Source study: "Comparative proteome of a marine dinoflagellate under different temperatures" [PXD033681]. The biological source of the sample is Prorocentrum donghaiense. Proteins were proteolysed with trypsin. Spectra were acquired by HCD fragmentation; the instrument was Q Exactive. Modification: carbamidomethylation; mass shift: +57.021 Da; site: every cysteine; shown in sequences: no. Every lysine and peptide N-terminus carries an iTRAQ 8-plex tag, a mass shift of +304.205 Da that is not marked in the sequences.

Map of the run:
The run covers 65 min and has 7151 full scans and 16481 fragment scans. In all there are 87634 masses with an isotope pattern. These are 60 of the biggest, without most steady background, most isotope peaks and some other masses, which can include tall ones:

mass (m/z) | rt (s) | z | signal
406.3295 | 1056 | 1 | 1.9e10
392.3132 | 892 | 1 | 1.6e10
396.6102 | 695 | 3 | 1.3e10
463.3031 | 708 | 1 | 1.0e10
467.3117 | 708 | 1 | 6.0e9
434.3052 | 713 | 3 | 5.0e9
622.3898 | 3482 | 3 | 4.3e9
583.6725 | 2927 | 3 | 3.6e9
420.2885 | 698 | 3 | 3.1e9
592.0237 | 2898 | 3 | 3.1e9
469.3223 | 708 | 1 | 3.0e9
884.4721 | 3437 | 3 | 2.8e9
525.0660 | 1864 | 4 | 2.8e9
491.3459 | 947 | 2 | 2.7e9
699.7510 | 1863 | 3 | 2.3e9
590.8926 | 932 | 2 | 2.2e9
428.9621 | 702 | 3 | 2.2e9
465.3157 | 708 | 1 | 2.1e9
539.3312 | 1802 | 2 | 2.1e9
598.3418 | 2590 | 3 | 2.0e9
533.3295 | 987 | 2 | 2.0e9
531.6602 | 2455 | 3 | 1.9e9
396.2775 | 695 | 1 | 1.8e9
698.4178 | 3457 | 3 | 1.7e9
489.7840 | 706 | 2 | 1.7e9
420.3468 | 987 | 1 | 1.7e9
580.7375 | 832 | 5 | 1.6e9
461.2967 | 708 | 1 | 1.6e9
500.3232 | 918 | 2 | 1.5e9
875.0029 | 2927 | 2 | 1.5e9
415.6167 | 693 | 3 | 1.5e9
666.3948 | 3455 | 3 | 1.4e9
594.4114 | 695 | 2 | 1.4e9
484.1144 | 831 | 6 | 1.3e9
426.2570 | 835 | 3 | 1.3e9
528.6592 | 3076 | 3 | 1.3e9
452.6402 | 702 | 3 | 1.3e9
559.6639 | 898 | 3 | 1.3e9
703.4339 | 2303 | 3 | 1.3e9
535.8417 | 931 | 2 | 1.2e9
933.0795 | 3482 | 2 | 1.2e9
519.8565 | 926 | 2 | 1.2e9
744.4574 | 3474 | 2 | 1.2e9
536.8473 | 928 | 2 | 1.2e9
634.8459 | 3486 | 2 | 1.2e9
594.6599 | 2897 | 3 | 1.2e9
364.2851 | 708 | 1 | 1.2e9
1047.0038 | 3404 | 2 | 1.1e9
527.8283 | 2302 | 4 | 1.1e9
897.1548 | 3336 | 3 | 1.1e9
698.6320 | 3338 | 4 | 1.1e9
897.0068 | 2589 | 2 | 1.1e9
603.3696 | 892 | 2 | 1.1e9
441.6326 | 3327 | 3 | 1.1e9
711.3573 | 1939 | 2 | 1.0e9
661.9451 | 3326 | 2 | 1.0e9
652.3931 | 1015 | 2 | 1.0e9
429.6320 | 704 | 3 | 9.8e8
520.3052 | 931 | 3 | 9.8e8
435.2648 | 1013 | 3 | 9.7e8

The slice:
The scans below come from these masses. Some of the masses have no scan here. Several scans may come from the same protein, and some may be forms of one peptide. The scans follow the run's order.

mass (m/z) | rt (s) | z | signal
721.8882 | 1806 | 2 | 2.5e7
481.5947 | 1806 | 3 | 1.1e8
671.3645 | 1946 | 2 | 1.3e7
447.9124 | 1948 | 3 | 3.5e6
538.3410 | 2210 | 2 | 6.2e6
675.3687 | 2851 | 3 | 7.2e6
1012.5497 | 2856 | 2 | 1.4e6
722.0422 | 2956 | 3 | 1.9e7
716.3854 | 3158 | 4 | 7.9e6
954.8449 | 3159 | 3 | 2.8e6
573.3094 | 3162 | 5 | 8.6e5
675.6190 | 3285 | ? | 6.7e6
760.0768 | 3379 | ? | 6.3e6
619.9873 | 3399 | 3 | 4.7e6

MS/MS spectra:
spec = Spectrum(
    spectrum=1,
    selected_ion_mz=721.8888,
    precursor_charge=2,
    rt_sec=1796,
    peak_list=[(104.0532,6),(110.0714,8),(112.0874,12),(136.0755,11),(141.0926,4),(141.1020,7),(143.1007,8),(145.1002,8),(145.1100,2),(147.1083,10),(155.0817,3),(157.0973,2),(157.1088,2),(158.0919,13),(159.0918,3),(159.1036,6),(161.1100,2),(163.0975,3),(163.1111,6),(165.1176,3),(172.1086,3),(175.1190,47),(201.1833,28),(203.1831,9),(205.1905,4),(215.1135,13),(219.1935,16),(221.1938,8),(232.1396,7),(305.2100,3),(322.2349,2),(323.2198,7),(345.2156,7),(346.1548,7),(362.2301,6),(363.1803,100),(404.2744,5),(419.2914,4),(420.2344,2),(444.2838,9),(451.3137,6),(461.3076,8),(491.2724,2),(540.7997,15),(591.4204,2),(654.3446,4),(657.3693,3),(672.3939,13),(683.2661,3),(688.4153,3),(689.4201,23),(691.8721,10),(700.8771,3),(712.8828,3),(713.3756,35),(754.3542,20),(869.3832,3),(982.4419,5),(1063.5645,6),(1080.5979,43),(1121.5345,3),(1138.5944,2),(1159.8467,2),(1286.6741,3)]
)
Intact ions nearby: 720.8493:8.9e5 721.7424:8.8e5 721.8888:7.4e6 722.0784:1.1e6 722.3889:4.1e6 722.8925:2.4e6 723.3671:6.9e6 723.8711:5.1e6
Suggested sequence: RIDLYDMGR
Reliability: almost certain, 98%
Protein: AAA+ ATPase domain-containing protein (PCOR1329_LOCUS67048, A0ABN9WG62, Prorocentrum cordatum)
Assignments: y1 = 175.12, y2 = 232.14, y3 = 363.18, y6 = 754.35, y7 = 869.38, b1 = 461.31, b3 = 689.42, b6 = 1080.60, b6 2+ = 540.80, y1-H2O = 157.11, y1-NH3 = 158.09, y2-NH3 = 215.11, y3-NH3 = 346.15, b3-NH3 = 672.39, b6-NH3 = 1063.56, precursor-H2O 2+ = 712.88, precursor-NH3 2+ = 713.38, imm M = 104.05, imm R-NH3 = 112.09, imm Y = 136.08, intact tag = 305.21

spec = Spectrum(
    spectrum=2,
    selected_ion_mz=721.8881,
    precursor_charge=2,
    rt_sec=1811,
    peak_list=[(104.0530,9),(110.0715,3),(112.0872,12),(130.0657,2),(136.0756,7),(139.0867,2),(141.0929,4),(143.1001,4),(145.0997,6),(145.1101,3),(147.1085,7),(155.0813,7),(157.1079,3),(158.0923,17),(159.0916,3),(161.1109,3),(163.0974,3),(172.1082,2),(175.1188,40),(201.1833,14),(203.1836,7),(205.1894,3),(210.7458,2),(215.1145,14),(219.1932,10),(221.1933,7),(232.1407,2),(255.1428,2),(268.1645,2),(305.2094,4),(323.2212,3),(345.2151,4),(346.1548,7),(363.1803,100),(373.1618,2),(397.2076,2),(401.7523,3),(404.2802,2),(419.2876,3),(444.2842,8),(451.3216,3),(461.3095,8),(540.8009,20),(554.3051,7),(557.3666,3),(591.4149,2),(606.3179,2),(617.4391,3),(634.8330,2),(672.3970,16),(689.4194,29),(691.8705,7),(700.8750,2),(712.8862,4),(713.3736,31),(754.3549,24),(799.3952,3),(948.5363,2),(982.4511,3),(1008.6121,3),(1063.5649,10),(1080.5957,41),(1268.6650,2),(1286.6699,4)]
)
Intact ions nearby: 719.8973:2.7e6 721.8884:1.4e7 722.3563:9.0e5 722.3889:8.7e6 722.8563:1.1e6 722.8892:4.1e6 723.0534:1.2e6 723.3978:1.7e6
The same precursor as scan 1 and at about the same time. The peaks in common include that scan's b1, b3, b6, b6 2+, y1, y2, y3 and y6.
Suggested sequence: RIDLYDMGR
Reliability: almost certain, 98%
Protein: AAA+ ATPase domain-containing protein (PCOR1329_LOCUS67048, A0ABN9WG62, Prorocentrum cordatum)
Assignments: y1 = 175.12, y2 = 232.14, y3 = 363.18, y6 = 754.35, y8 = 982.45, b1 = 461.31, b3 = 689.42, b4 2+ = 401.75, b6 = 1080.60, b6 2+ = 540.80, b7 2+ = 606.32, b8 = 1268.67, b8 2+ = 634.83, y1-H2O = 157.11, y1-NH3 = 158.09, y2-NH3 = 215.11, y3-NH3 = 346.15, b2-NH3 = 557.37, b3-NH3 = 672.40, b5-NH3 = 948.54, b6-NH3 = 1063.56, precursor-H2O 2+ = 712.89, precursor-NH3 2+ = 713.37, imm M = 104.05, imm R-NH3 = 112.09, imm Y = 136.08, intact tag = 305.21

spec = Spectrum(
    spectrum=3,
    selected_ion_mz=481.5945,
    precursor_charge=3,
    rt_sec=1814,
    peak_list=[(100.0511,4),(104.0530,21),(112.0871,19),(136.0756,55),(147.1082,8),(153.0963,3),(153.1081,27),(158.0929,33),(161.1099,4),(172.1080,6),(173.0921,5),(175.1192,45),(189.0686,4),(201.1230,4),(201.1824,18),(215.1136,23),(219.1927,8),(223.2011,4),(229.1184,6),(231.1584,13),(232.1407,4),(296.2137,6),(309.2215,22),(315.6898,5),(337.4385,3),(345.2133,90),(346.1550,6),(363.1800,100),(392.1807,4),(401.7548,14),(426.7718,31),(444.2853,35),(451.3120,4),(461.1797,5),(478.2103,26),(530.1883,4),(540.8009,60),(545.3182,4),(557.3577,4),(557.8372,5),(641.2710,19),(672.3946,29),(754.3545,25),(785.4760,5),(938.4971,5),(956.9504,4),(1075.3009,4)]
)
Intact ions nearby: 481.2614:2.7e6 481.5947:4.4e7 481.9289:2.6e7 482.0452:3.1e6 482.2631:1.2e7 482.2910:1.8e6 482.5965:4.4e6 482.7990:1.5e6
Same neutral mass as scan 2, in a different charge state and at about the same time. The peaks in common include that scan's b4 2+, b6 2+, y1, y2, y3 and y6.
Suggested sequence: RIDLYDMGR
Reliability: almost certain, 99%
Protein: AAA+ ATPase domain-containing protein (PCOR1329_LOCUS67048, A0ABN9WG62, Prorocentrum cordatum)
Assignments: y1 = 175.12, y2 = 232.14, y3 = 363.18, y4 = 478.21, y5 = 641.27, y6 = 754.35, b1 2+ = 231.16, b3 2+ = 345.21, b4 2+ = 401.75, b6 2+ = 540.80, y1-NH3 = 158.09, y2-NH3 = 215.11, y3-NH3 = 346.16, y4-NH3 = 461.18, b3-NH3 = 672.39, b4-NH3 = 785.48, MG internal = 189.07, ID-CO internal = 201.12, ID internal = 229.12, DLY internal = 392.18, imm M = 104.05, imm R-NH3 = 112.09, imm Y = 136.08

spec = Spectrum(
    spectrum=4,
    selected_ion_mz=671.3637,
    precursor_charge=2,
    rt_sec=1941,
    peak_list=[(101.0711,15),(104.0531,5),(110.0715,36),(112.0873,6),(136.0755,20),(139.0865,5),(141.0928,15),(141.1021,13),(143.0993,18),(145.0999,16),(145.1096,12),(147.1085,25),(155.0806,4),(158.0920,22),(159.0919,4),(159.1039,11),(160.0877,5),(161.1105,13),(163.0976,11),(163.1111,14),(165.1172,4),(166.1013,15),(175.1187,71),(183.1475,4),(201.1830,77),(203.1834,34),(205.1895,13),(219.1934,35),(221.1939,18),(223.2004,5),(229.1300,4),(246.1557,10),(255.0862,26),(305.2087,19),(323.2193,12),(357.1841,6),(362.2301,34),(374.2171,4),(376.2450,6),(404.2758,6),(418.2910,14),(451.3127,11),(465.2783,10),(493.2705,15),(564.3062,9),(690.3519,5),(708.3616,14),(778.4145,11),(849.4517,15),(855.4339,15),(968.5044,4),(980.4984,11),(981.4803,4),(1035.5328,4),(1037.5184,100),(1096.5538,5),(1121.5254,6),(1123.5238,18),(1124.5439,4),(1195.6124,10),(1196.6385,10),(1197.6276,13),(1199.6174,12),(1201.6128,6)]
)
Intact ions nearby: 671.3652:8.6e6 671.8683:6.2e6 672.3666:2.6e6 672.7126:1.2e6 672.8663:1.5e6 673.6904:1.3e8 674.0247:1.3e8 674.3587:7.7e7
Suggested sequence: GMAGSFLQAR
Reliability: almost certain, 99%
Protein: Uncharacterized protein (PCOR1329_LOCUS41943, A0ABN9TSR4, Prorocentrum cordatum)
Assignments: y1 = 175.12, y2 = 246.16, y3 = 374.22, y7 = 778.41, y8 = 849.45, y9 = 980.50, b1 = 362.23, b2 = 493.27, b3 = 564.31, b5 = 708.36, b6 = 855.43, b7 = 968.50, b8 = 1096.55, y1-NH3 = 158.09, y2-NH3 = 229.13, y3-NH3 = 357.18, b5-H2O = 690.35, a2 = 465.28, imm Q = 101.07, imm M = 104.05, imm R-NH3 = 112.09, intact tag = 305.21

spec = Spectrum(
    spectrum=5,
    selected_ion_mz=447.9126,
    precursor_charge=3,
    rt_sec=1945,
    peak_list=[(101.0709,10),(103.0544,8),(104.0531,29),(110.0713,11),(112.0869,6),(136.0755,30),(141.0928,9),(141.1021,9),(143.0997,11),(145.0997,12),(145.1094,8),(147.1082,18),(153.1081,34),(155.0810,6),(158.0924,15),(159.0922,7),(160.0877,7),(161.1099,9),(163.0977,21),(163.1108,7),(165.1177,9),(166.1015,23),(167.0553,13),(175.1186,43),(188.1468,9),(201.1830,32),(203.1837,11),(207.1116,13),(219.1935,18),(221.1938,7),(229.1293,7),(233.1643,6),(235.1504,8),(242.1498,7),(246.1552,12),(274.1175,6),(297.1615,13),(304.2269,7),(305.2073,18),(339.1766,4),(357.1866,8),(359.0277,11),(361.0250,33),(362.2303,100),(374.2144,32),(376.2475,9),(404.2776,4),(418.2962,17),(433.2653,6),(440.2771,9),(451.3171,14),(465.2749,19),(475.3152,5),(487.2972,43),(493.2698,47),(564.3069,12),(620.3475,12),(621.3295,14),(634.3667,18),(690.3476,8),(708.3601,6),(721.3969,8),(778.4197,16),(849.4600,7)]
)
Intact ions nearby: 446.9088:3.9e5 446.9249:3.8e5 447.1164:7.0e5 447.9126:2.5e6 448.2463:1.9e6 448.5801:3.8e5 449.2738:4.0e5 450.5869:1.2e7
The same neutral mass as scan 4, in a different charge state and at about the same time. Shared peaks include that scan's b2, b3, b5, y1, y2, y3, y7 and y8.
Suggested sequence: GMAGSFLQAR
Reliability: almost certain, 99%
Protein: Uncharacterized protein (PCOR1329_LOCUS41943, A0ABN9TSR4, Prorocentrum cordatum)
Assignments: y1 = 175.12, y2 = 246.16, y3 = 374.21, y4 = 487.30, y5 = 634.37, y6 = 721.40, y7 = 778.42, y8 = 849.46, b1 = 362.23, b2 = 493.27, b3 = 564.31, b4 = 621.33, b5 = 708.36, y1-NH3 = 158.09, y2-NH3 = 229.13, y3-NH3 = 357.19, b5-H2O = 690.35, a2 = 465.27, LQ internal = 242.15, imm Q = 101.07, imm M = 104.05, imm R-NH3 = 112.09

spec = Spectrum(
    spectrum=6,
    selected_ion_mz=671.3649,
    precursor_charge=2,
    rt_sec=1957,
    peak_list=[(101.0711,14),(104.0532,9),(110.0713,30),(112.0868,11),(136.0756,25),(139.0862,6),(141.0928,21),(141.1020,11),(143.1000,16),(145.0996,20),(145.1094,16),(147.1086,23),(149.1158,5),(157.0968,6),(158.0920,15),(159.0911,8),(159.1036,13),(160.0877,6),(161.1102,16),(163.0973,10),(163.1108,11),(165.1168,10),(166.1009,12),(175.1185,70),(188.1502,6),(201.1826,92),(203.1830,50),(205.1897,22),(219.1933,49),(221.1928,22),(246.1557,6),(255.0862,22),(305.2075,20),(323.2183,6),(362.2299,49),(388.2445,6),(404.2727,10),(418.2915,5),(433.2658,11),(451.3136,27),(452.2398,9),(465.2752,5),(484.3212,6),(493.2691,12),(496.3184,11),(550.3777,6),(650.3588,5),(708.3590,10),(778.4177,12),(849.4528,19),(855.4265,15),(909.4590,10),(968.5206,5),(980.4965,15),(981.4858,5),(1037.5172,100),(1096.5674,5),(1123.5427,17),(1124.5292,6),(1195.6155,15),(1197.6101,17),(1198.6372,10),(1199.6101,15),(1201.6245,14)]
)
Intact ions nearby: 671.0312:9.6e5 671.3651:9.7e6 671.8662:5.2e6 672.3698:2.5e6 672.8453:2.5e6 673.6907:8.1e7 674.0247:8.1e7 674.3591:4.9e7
The same neutral mass as scan 5, in a different charge state and at about the same time. Shared peaks include that scan's b1, b2, b5, y1, y2, y7 and y8.
Suggested sequence: GMAGSFLQAR
Reliability: almost certain, 99%
Protein: Uncharacterized protein (PCOR1329_LOCUS41943, A0ABN9TSR4, Prorocentrum cordatum)
Assignments: y1 = 175.12, y2 = 246.16, y7 = 778.42, y8 = 849.45, y9 = 980.50, b1 = 362.23, b2 = 493.27, b5 = 708.36, b6 = 855.43, b7 = 968.52, b8 = 1096.57, y1-NH3 = 158.09, a2 = 465.28, imm Q = 101.07, imm M = 104.05, imm R-NH3 = 112.09

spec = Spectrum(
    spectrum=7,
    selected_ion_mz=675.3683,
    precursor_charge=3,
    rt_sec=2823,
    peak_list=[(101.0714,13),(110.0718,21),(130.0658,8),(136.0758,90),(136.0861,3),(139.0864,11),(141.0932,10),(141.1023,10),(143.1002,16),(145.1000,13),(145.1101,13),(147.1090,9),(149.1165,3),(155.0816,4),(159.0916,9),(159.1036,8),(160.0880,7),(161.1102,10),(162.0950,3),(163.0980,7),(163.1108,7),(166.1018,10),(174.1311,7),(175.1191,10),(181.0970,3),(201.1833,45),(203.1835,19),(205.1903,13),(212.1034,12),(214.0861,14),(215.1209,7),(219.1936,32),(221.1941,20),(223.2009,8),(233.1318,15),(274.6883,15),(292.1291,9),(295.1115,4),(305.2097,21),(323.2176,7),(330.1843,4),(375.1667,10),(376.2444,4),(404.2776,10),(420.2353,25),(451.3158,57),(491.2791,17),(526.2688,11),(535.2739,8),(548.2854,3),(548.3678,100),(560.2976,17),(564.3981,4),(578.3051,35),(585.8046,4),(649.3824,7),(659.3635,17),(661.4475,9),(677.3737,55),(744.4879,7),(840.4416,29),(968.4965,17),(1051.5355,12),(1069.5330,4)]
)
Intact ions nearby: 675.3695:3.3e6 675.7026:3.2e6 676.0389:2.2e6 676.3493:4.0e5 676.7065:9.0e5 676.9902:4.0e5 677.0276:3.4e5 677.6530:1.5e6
Suggested sequence: DASVYQTFM(+15.99)LPK
Reliability: almost certain, 99%
Protein: 40S ribosomal protein S26 (PCOR1329_LOCUS36580, A0ABN9T8P1, Prorocentrum cordatum)
Assignments: y1 = 451.32, y2 = 548.37, y2 2+ = 274.69, y3 = 661.45, b1 = 420.24, b2 = 491.28, b3 = 578.31, b4 = 677.37, b5 = 840.44, b6 = 968.50, b7 = 1069.53, y4-CH4SO = 744.49, b3-H2O = 560.30, b4-H2O = 659.36, b7-H2O = 1051.54, a4 = 649.38, YQ internal = 292.13, FM(+15.99) internal = 295.11, imm Q = 101.07, imm Y = 136.08, intact tag = 305.21

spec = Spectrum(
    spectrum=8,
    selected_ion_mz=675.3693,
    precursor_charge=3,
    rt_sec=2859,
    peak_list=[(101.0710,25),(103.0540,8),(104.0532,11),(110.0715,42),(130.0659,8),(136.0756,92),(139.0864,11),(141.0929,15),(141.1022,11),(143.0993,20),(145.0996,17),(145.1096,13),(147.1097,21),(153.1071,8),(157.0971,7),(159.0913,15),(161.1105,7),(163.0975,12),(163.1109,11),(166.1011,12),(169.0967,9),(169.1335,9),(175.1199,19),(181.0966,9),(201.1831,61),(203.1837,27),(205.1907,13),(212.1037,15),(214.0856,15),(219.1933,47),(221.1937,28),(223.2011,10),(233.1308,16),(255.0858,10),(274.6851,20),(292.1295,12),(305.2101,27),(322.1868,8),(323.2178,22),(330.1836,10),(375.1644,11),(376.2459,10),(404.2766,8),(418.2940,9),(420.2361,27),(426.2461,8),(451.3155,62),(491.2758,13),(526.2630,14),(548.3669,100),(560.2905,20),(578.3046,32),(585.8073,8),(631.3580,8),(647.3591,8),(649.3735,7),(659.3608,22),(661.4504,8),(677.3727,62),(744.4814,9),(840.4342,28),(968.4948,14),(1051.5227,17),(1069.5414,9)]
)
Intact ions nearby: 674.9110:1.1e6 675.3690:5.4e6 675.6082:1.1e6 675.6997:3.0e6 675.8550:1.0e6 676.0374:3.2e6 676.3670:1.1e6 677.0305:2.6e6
Same precursor as scan 7. Shared peaks include scan 7's b4, b5, b6, b7, y1, y2, y2 2+ and y3.
Suggested sequence: DASVYQTFM(+15.99)LPK
Reliability: almost certain, 99%
Protein: 40S ribosomal protein S26 (PCOR1329_LOCUS36580, A0ABN9T8P1, Prorocentrum cordatum)
Assignments: y1 = 451.32, y2 = 548.37, y2 2+ = 274.69, y3 = 661.45, b1 = 420.24, b2 = 491.28, b3 = 578.30, b4 = 677.37, b5 = 840.43, b6 = 968.49, b7 = 1069.54, b3-H2O = 560.29, b4-H2O = 659.36, b7-H2O = 1051.52, a4 = 649.37, YQ internal = 292.13, imm Q = 101.07, imm M = 104.05, imm Y = 136.08, intact tag = 305.21

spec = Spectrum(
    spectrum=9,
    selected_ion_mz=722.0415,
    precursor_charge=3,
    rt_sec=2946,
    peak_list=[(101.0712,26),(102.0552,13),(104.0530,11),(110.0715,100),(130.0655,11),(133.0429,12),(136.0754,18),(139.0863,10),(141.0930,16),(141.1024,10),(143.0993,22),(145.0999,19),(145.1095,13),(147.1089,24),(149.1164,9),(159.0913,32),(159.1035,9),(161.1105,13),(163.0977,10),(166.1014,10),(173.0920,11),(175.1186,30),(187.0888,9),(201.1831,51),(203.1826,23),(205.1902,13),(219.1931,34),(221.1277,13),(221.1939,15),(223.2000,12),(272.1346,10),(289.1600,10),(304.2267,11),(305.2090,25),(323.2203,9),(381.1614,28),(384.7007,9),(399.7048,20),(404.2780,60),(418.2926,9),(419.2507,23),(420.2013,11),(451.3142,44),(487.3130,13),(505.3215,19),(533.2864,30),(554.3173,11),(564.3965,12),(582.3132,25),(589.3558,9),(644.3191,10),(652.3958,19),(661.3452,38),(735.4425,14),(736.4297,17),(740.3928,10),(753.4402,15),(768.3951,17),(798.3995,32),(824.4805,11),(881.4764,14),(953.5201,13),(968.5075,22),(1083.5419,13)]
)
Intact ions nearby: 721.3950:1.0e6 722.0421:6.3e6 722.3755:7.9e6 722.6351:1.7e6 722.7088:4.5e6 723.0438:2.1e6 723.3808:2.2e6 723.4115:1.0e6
Suggested sequence: VTFTAEQDGLHQLMNR
Reliability: almost certain, 99%
Protein: Vps53 N-terminal domain-containing protein (PCOR1329_LOCUS17650, A0ABN9RBS1, Prorocentrum cordatum)
Assignments: y1 = 175.12, y2 = 289.16, y3 = 420.20, y4 = 533.29, y5 = 661.35, y6 = 798.40, y6 2+ = 399.70, y8 = 968.51, y9 = 1083.54, b1 = 404.28, b2 = 505.32, b3 = 652.40, b4 = 753.44, b5 = 824.48, b6 = 953.52, y2-NH3 = 272.13, y5-NH3 = 644.32, b2-H2O = 487.31, b4-H2O = 735.44, TA internal = 173.09, imm Q = 101.07, imm E = 102.06, imm M = 104.05, imm H = 110.07

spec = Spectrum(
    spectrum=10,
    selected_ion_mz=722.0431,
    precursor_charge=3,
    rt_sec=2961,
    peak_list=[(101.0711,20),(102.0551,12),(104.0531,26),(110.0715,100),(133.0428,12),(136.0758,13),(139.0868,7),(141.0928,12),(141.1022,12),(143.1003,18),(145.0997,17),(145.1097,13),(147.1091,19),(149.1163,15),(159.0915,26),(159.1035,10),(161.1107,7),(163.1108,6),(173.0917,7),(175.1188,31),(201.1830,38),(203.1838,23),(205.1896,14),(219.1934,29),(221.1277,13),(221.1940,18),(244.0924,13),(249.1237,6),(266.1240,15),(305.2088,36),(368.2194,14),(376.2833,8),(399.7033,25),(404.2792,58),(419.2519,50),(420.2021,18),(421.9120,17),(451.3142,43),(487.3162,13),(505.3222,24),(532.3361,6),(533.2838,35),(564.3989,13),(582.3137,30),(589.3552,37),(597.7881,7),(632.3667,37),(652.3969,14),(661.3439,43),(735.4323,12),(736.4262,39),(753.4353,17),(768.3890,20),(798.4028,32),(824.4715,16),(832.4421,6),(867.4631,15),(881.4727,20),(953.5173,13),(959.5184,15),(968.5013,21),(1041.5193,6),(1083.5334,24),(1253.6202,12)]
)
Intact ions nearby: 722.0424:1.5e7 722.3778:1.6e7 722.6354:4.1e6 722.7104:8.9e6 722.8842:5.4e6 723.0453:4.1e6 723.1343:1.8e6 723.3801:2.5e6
Same precursor as scan 9 and at about the same time. Recurring here: that scan's y1, y3, y4, y5, y6, y6 2+, y8 and y9.
Suggested sequence: VTFTAEQDGLHQLMNR
Reliability: almost certain, 99%
Protein: Vps53 N-terminal domain-containing protein (PCOR1329_LOCUS17650, A0ABN9RBS1, Prorocentrum cordatum)
Assignments: y1 = 175.12, y3 = 420.20, y4 = 533.28, y5 = 661.34, y6 = 798.40, y6 2+ = 399.70, y8 = 968.50, y9 = 1083.53, b1 = 404.28, b2 = 505.32, b3 = 652.40, b4 = 753.44, b5 = 824.47, b6 = 953.52, b9 = 1253.62, y10-NH3 2+ = 597.79, b2-H2O = 487.32, b4-H2O = 735.43, a1 = 376.28, TA internal = 173.09, TF-CO internal = 221.13, QD internal = 244.09, TF internal = 249.12, HQ internal = 266.12, imm Q = 101.07, imm E = 102.06, imm M = 104.05, imm H = 110.07, intact tag = 305.21

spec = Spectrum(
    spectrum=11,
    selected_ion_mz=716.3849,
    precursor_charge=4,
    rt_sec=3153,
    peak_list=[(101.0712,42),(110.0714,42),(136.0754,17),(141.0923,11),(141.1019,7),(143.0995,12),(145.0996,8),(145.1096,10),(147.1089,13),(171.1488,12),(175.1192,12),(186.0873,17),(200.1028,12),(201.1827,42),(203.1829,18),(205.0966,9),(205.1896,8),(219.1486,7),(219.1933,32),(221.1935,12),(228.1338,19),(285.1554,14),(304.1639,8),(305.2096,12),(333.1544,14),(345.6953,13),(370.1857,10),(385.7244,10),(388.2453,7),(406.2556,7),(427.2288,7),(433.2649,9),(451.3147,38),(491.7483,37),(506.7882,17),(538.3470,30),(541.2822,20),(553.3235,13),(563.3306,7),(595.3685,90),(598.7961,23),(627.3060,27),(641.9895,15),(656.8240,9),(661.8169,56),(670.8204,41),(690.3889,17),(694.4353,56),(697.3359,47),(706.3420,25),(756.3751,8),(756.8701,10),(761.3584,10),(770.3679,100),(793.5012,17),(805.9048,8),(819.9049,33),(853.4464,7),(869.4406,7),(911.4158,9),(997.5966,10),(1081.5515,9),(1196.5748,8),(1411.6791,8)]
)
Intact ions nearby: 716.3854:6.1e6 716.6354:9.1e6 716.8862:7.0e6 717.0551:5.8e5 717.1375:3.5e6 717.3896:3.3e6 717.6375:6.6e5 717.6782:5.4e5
Suggested sequence: TFHYEVDGSAQVVQGFVVGSK
Reliability: almost certain, 99%
Protein: ER membrane protein complex subunit 1 (PCOR1329_LOCUS22229, A0ABN9RN55, Prorocentrum cordatum)
Assignments: y1 = 451.31, y2 = 538.35, y3 = 595.37, y4 = 694.44, y5 = 793.50, y7 = 997.60, y8 2+ = 563.33, b1 = 406.26, b2 = 553.32, b3 = 690.39, b3 2+ = 345.70, b4 = 853.45, b4 2+ = 427.23, b5 2+ = 491.75, b6 = 1081.55, b6 2+ = 541.28, b7 = 1196.57, b7 2+ = 598.80, b8 2+ = 627.31, b9 2+ = 670.82, b10 = 1411.68, b10 2+ = 706.34, b11 2+ = 770.37, b12 2+ = 819.90, b13 2+ = 869.44, y5-H2O 2+ = 388.25, b9-H2O 2+ = 661.82, b10-H2O 2+ = 697.34, b11-H2O 2+ = 761.36, QG internal = 186.09, AQ internal = 200.10, GF internal = 205.10, QV internal = 228.13, VQG internal = 285.16, GFV internal = 304.16, QGF internal = 333.15, imm Q = 101.07, imm H = 110.07, imm Y = 136.08, intact tag = 305.21

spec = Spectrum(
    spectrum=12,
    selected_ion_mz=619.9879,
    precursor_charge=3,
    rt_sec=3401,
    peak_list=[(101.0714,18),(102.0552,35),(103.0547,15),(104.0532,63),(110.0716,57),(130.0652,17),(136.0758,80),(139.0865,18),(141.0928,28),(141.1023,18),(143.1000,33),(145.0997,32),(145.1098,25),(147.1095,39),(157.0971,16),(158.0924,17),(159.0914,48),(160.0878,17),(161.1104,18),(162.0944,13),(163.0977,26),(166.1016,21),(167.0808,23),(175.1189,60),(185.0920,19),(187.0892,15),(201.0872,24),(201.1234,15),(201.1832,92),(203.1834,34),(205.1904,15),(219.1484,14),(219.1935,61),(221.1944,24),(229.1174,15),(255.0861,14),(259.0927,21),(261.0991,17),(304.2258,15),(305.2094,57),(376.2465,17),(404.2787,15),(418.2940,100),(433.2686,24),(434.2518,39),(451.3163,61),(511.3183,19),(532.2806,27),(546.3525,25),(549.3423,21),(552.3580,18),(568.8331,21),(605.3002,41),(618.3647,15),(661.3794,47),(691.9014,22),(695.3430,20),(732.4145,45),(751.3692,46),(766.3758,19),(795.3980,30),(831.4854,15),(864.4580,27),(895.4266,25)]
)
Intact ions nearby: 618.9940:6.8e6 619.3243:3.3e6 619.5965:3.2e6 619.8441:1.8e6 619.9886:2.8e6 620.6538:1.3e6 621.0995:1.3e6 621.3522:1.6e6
Suggested sequence: EWMLVEAYSAAQR
Reliability: highly likely, 90%
Protein: Selenoprotein O (PCOR1329_LOCUS45659, A0ABN9U719, Prorocentrum cordatum)
Assignments: y1 = 175.12, y5 = 532.28, y6 = 695.34, y7 = 766.38, y8 = 895.43, b1 = 434.25, b3 = 751.37, b4 = 864.46, y1-NH3 = 158.09, imm Q = 101.07, imm E = 102.06, imm M = 104.05, imm Y = 136.08, imm W = 159.09, intact tag = 305.21

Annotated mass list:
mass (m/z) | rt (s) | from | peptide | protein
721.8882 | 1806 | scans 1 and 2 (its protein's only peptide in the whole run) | RIDLYDMGR | AAA+ ATPase domain-containing protein (A0ABN9WG62) (rests on one peptide)
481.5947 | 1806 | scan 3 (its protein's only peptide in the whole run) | RIDLYDMGR | AAA+ ATPase domain-containing protein (A0ABN9WG62) (rests on one peptide)
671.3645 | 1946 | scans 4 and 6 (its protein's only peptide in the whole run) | GMAGSFLQAR | Uncharacterized protein (A0ABN9TSR4) (rests on one peptide)
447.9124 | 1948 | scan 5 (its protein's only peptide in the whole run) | GMAGSFLQAR | Uncharacterized protein (A0ABN9TSR4) (rests on one peptide)
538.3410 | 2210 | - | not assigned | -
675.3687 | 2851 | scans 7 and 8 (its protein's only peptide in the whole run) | DASVYQTFM(+15.99)LPK | 40S ribosomal protein S26 (A0ABN9T8P1) (rests on one peptide)
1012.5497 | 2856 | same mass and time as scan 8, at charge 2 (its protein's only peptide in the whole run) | DASVYQTFM(+15.99)LPK | 40S ribosomal protein S26 (A0ABN9T8P1) (rests on one peptide)
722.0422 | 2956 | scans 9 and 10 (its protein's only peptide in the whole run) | VTFTAEQDGLHQLMNR | Vps53 N-terminal domain-containing protein (A0ABN9RBS1) (rests on one peptide)
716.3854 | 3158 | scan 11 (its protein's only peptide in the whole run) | TFHYEVDGSAQVVQGFVVGSK | ER membrane protein complex subunit 1 (A0ABN9RN55) (rests on one peptide)
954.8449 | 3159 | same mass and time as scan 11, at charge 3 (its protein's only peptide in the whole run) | TFHYEVDGSAQVVQGFVVGSK | ER membrane protein complex subunit 1 (A0ABN9RN55) (rests on one peptide)
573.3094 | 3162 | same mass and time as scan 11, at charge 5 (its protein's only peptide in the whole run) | TFHYEVDGSAQVVQGFVVGSK | ER membrane protein complex subunit 1 (A0ABN9RN55) (rests on one peptide)
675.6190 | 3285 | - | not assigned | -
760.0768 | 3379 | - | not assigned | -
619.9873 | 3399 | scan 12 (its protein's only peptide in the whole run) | EWMLVEAYSAAQR | Selenoprotein O (A0ABN9U719) (rests on one peptide)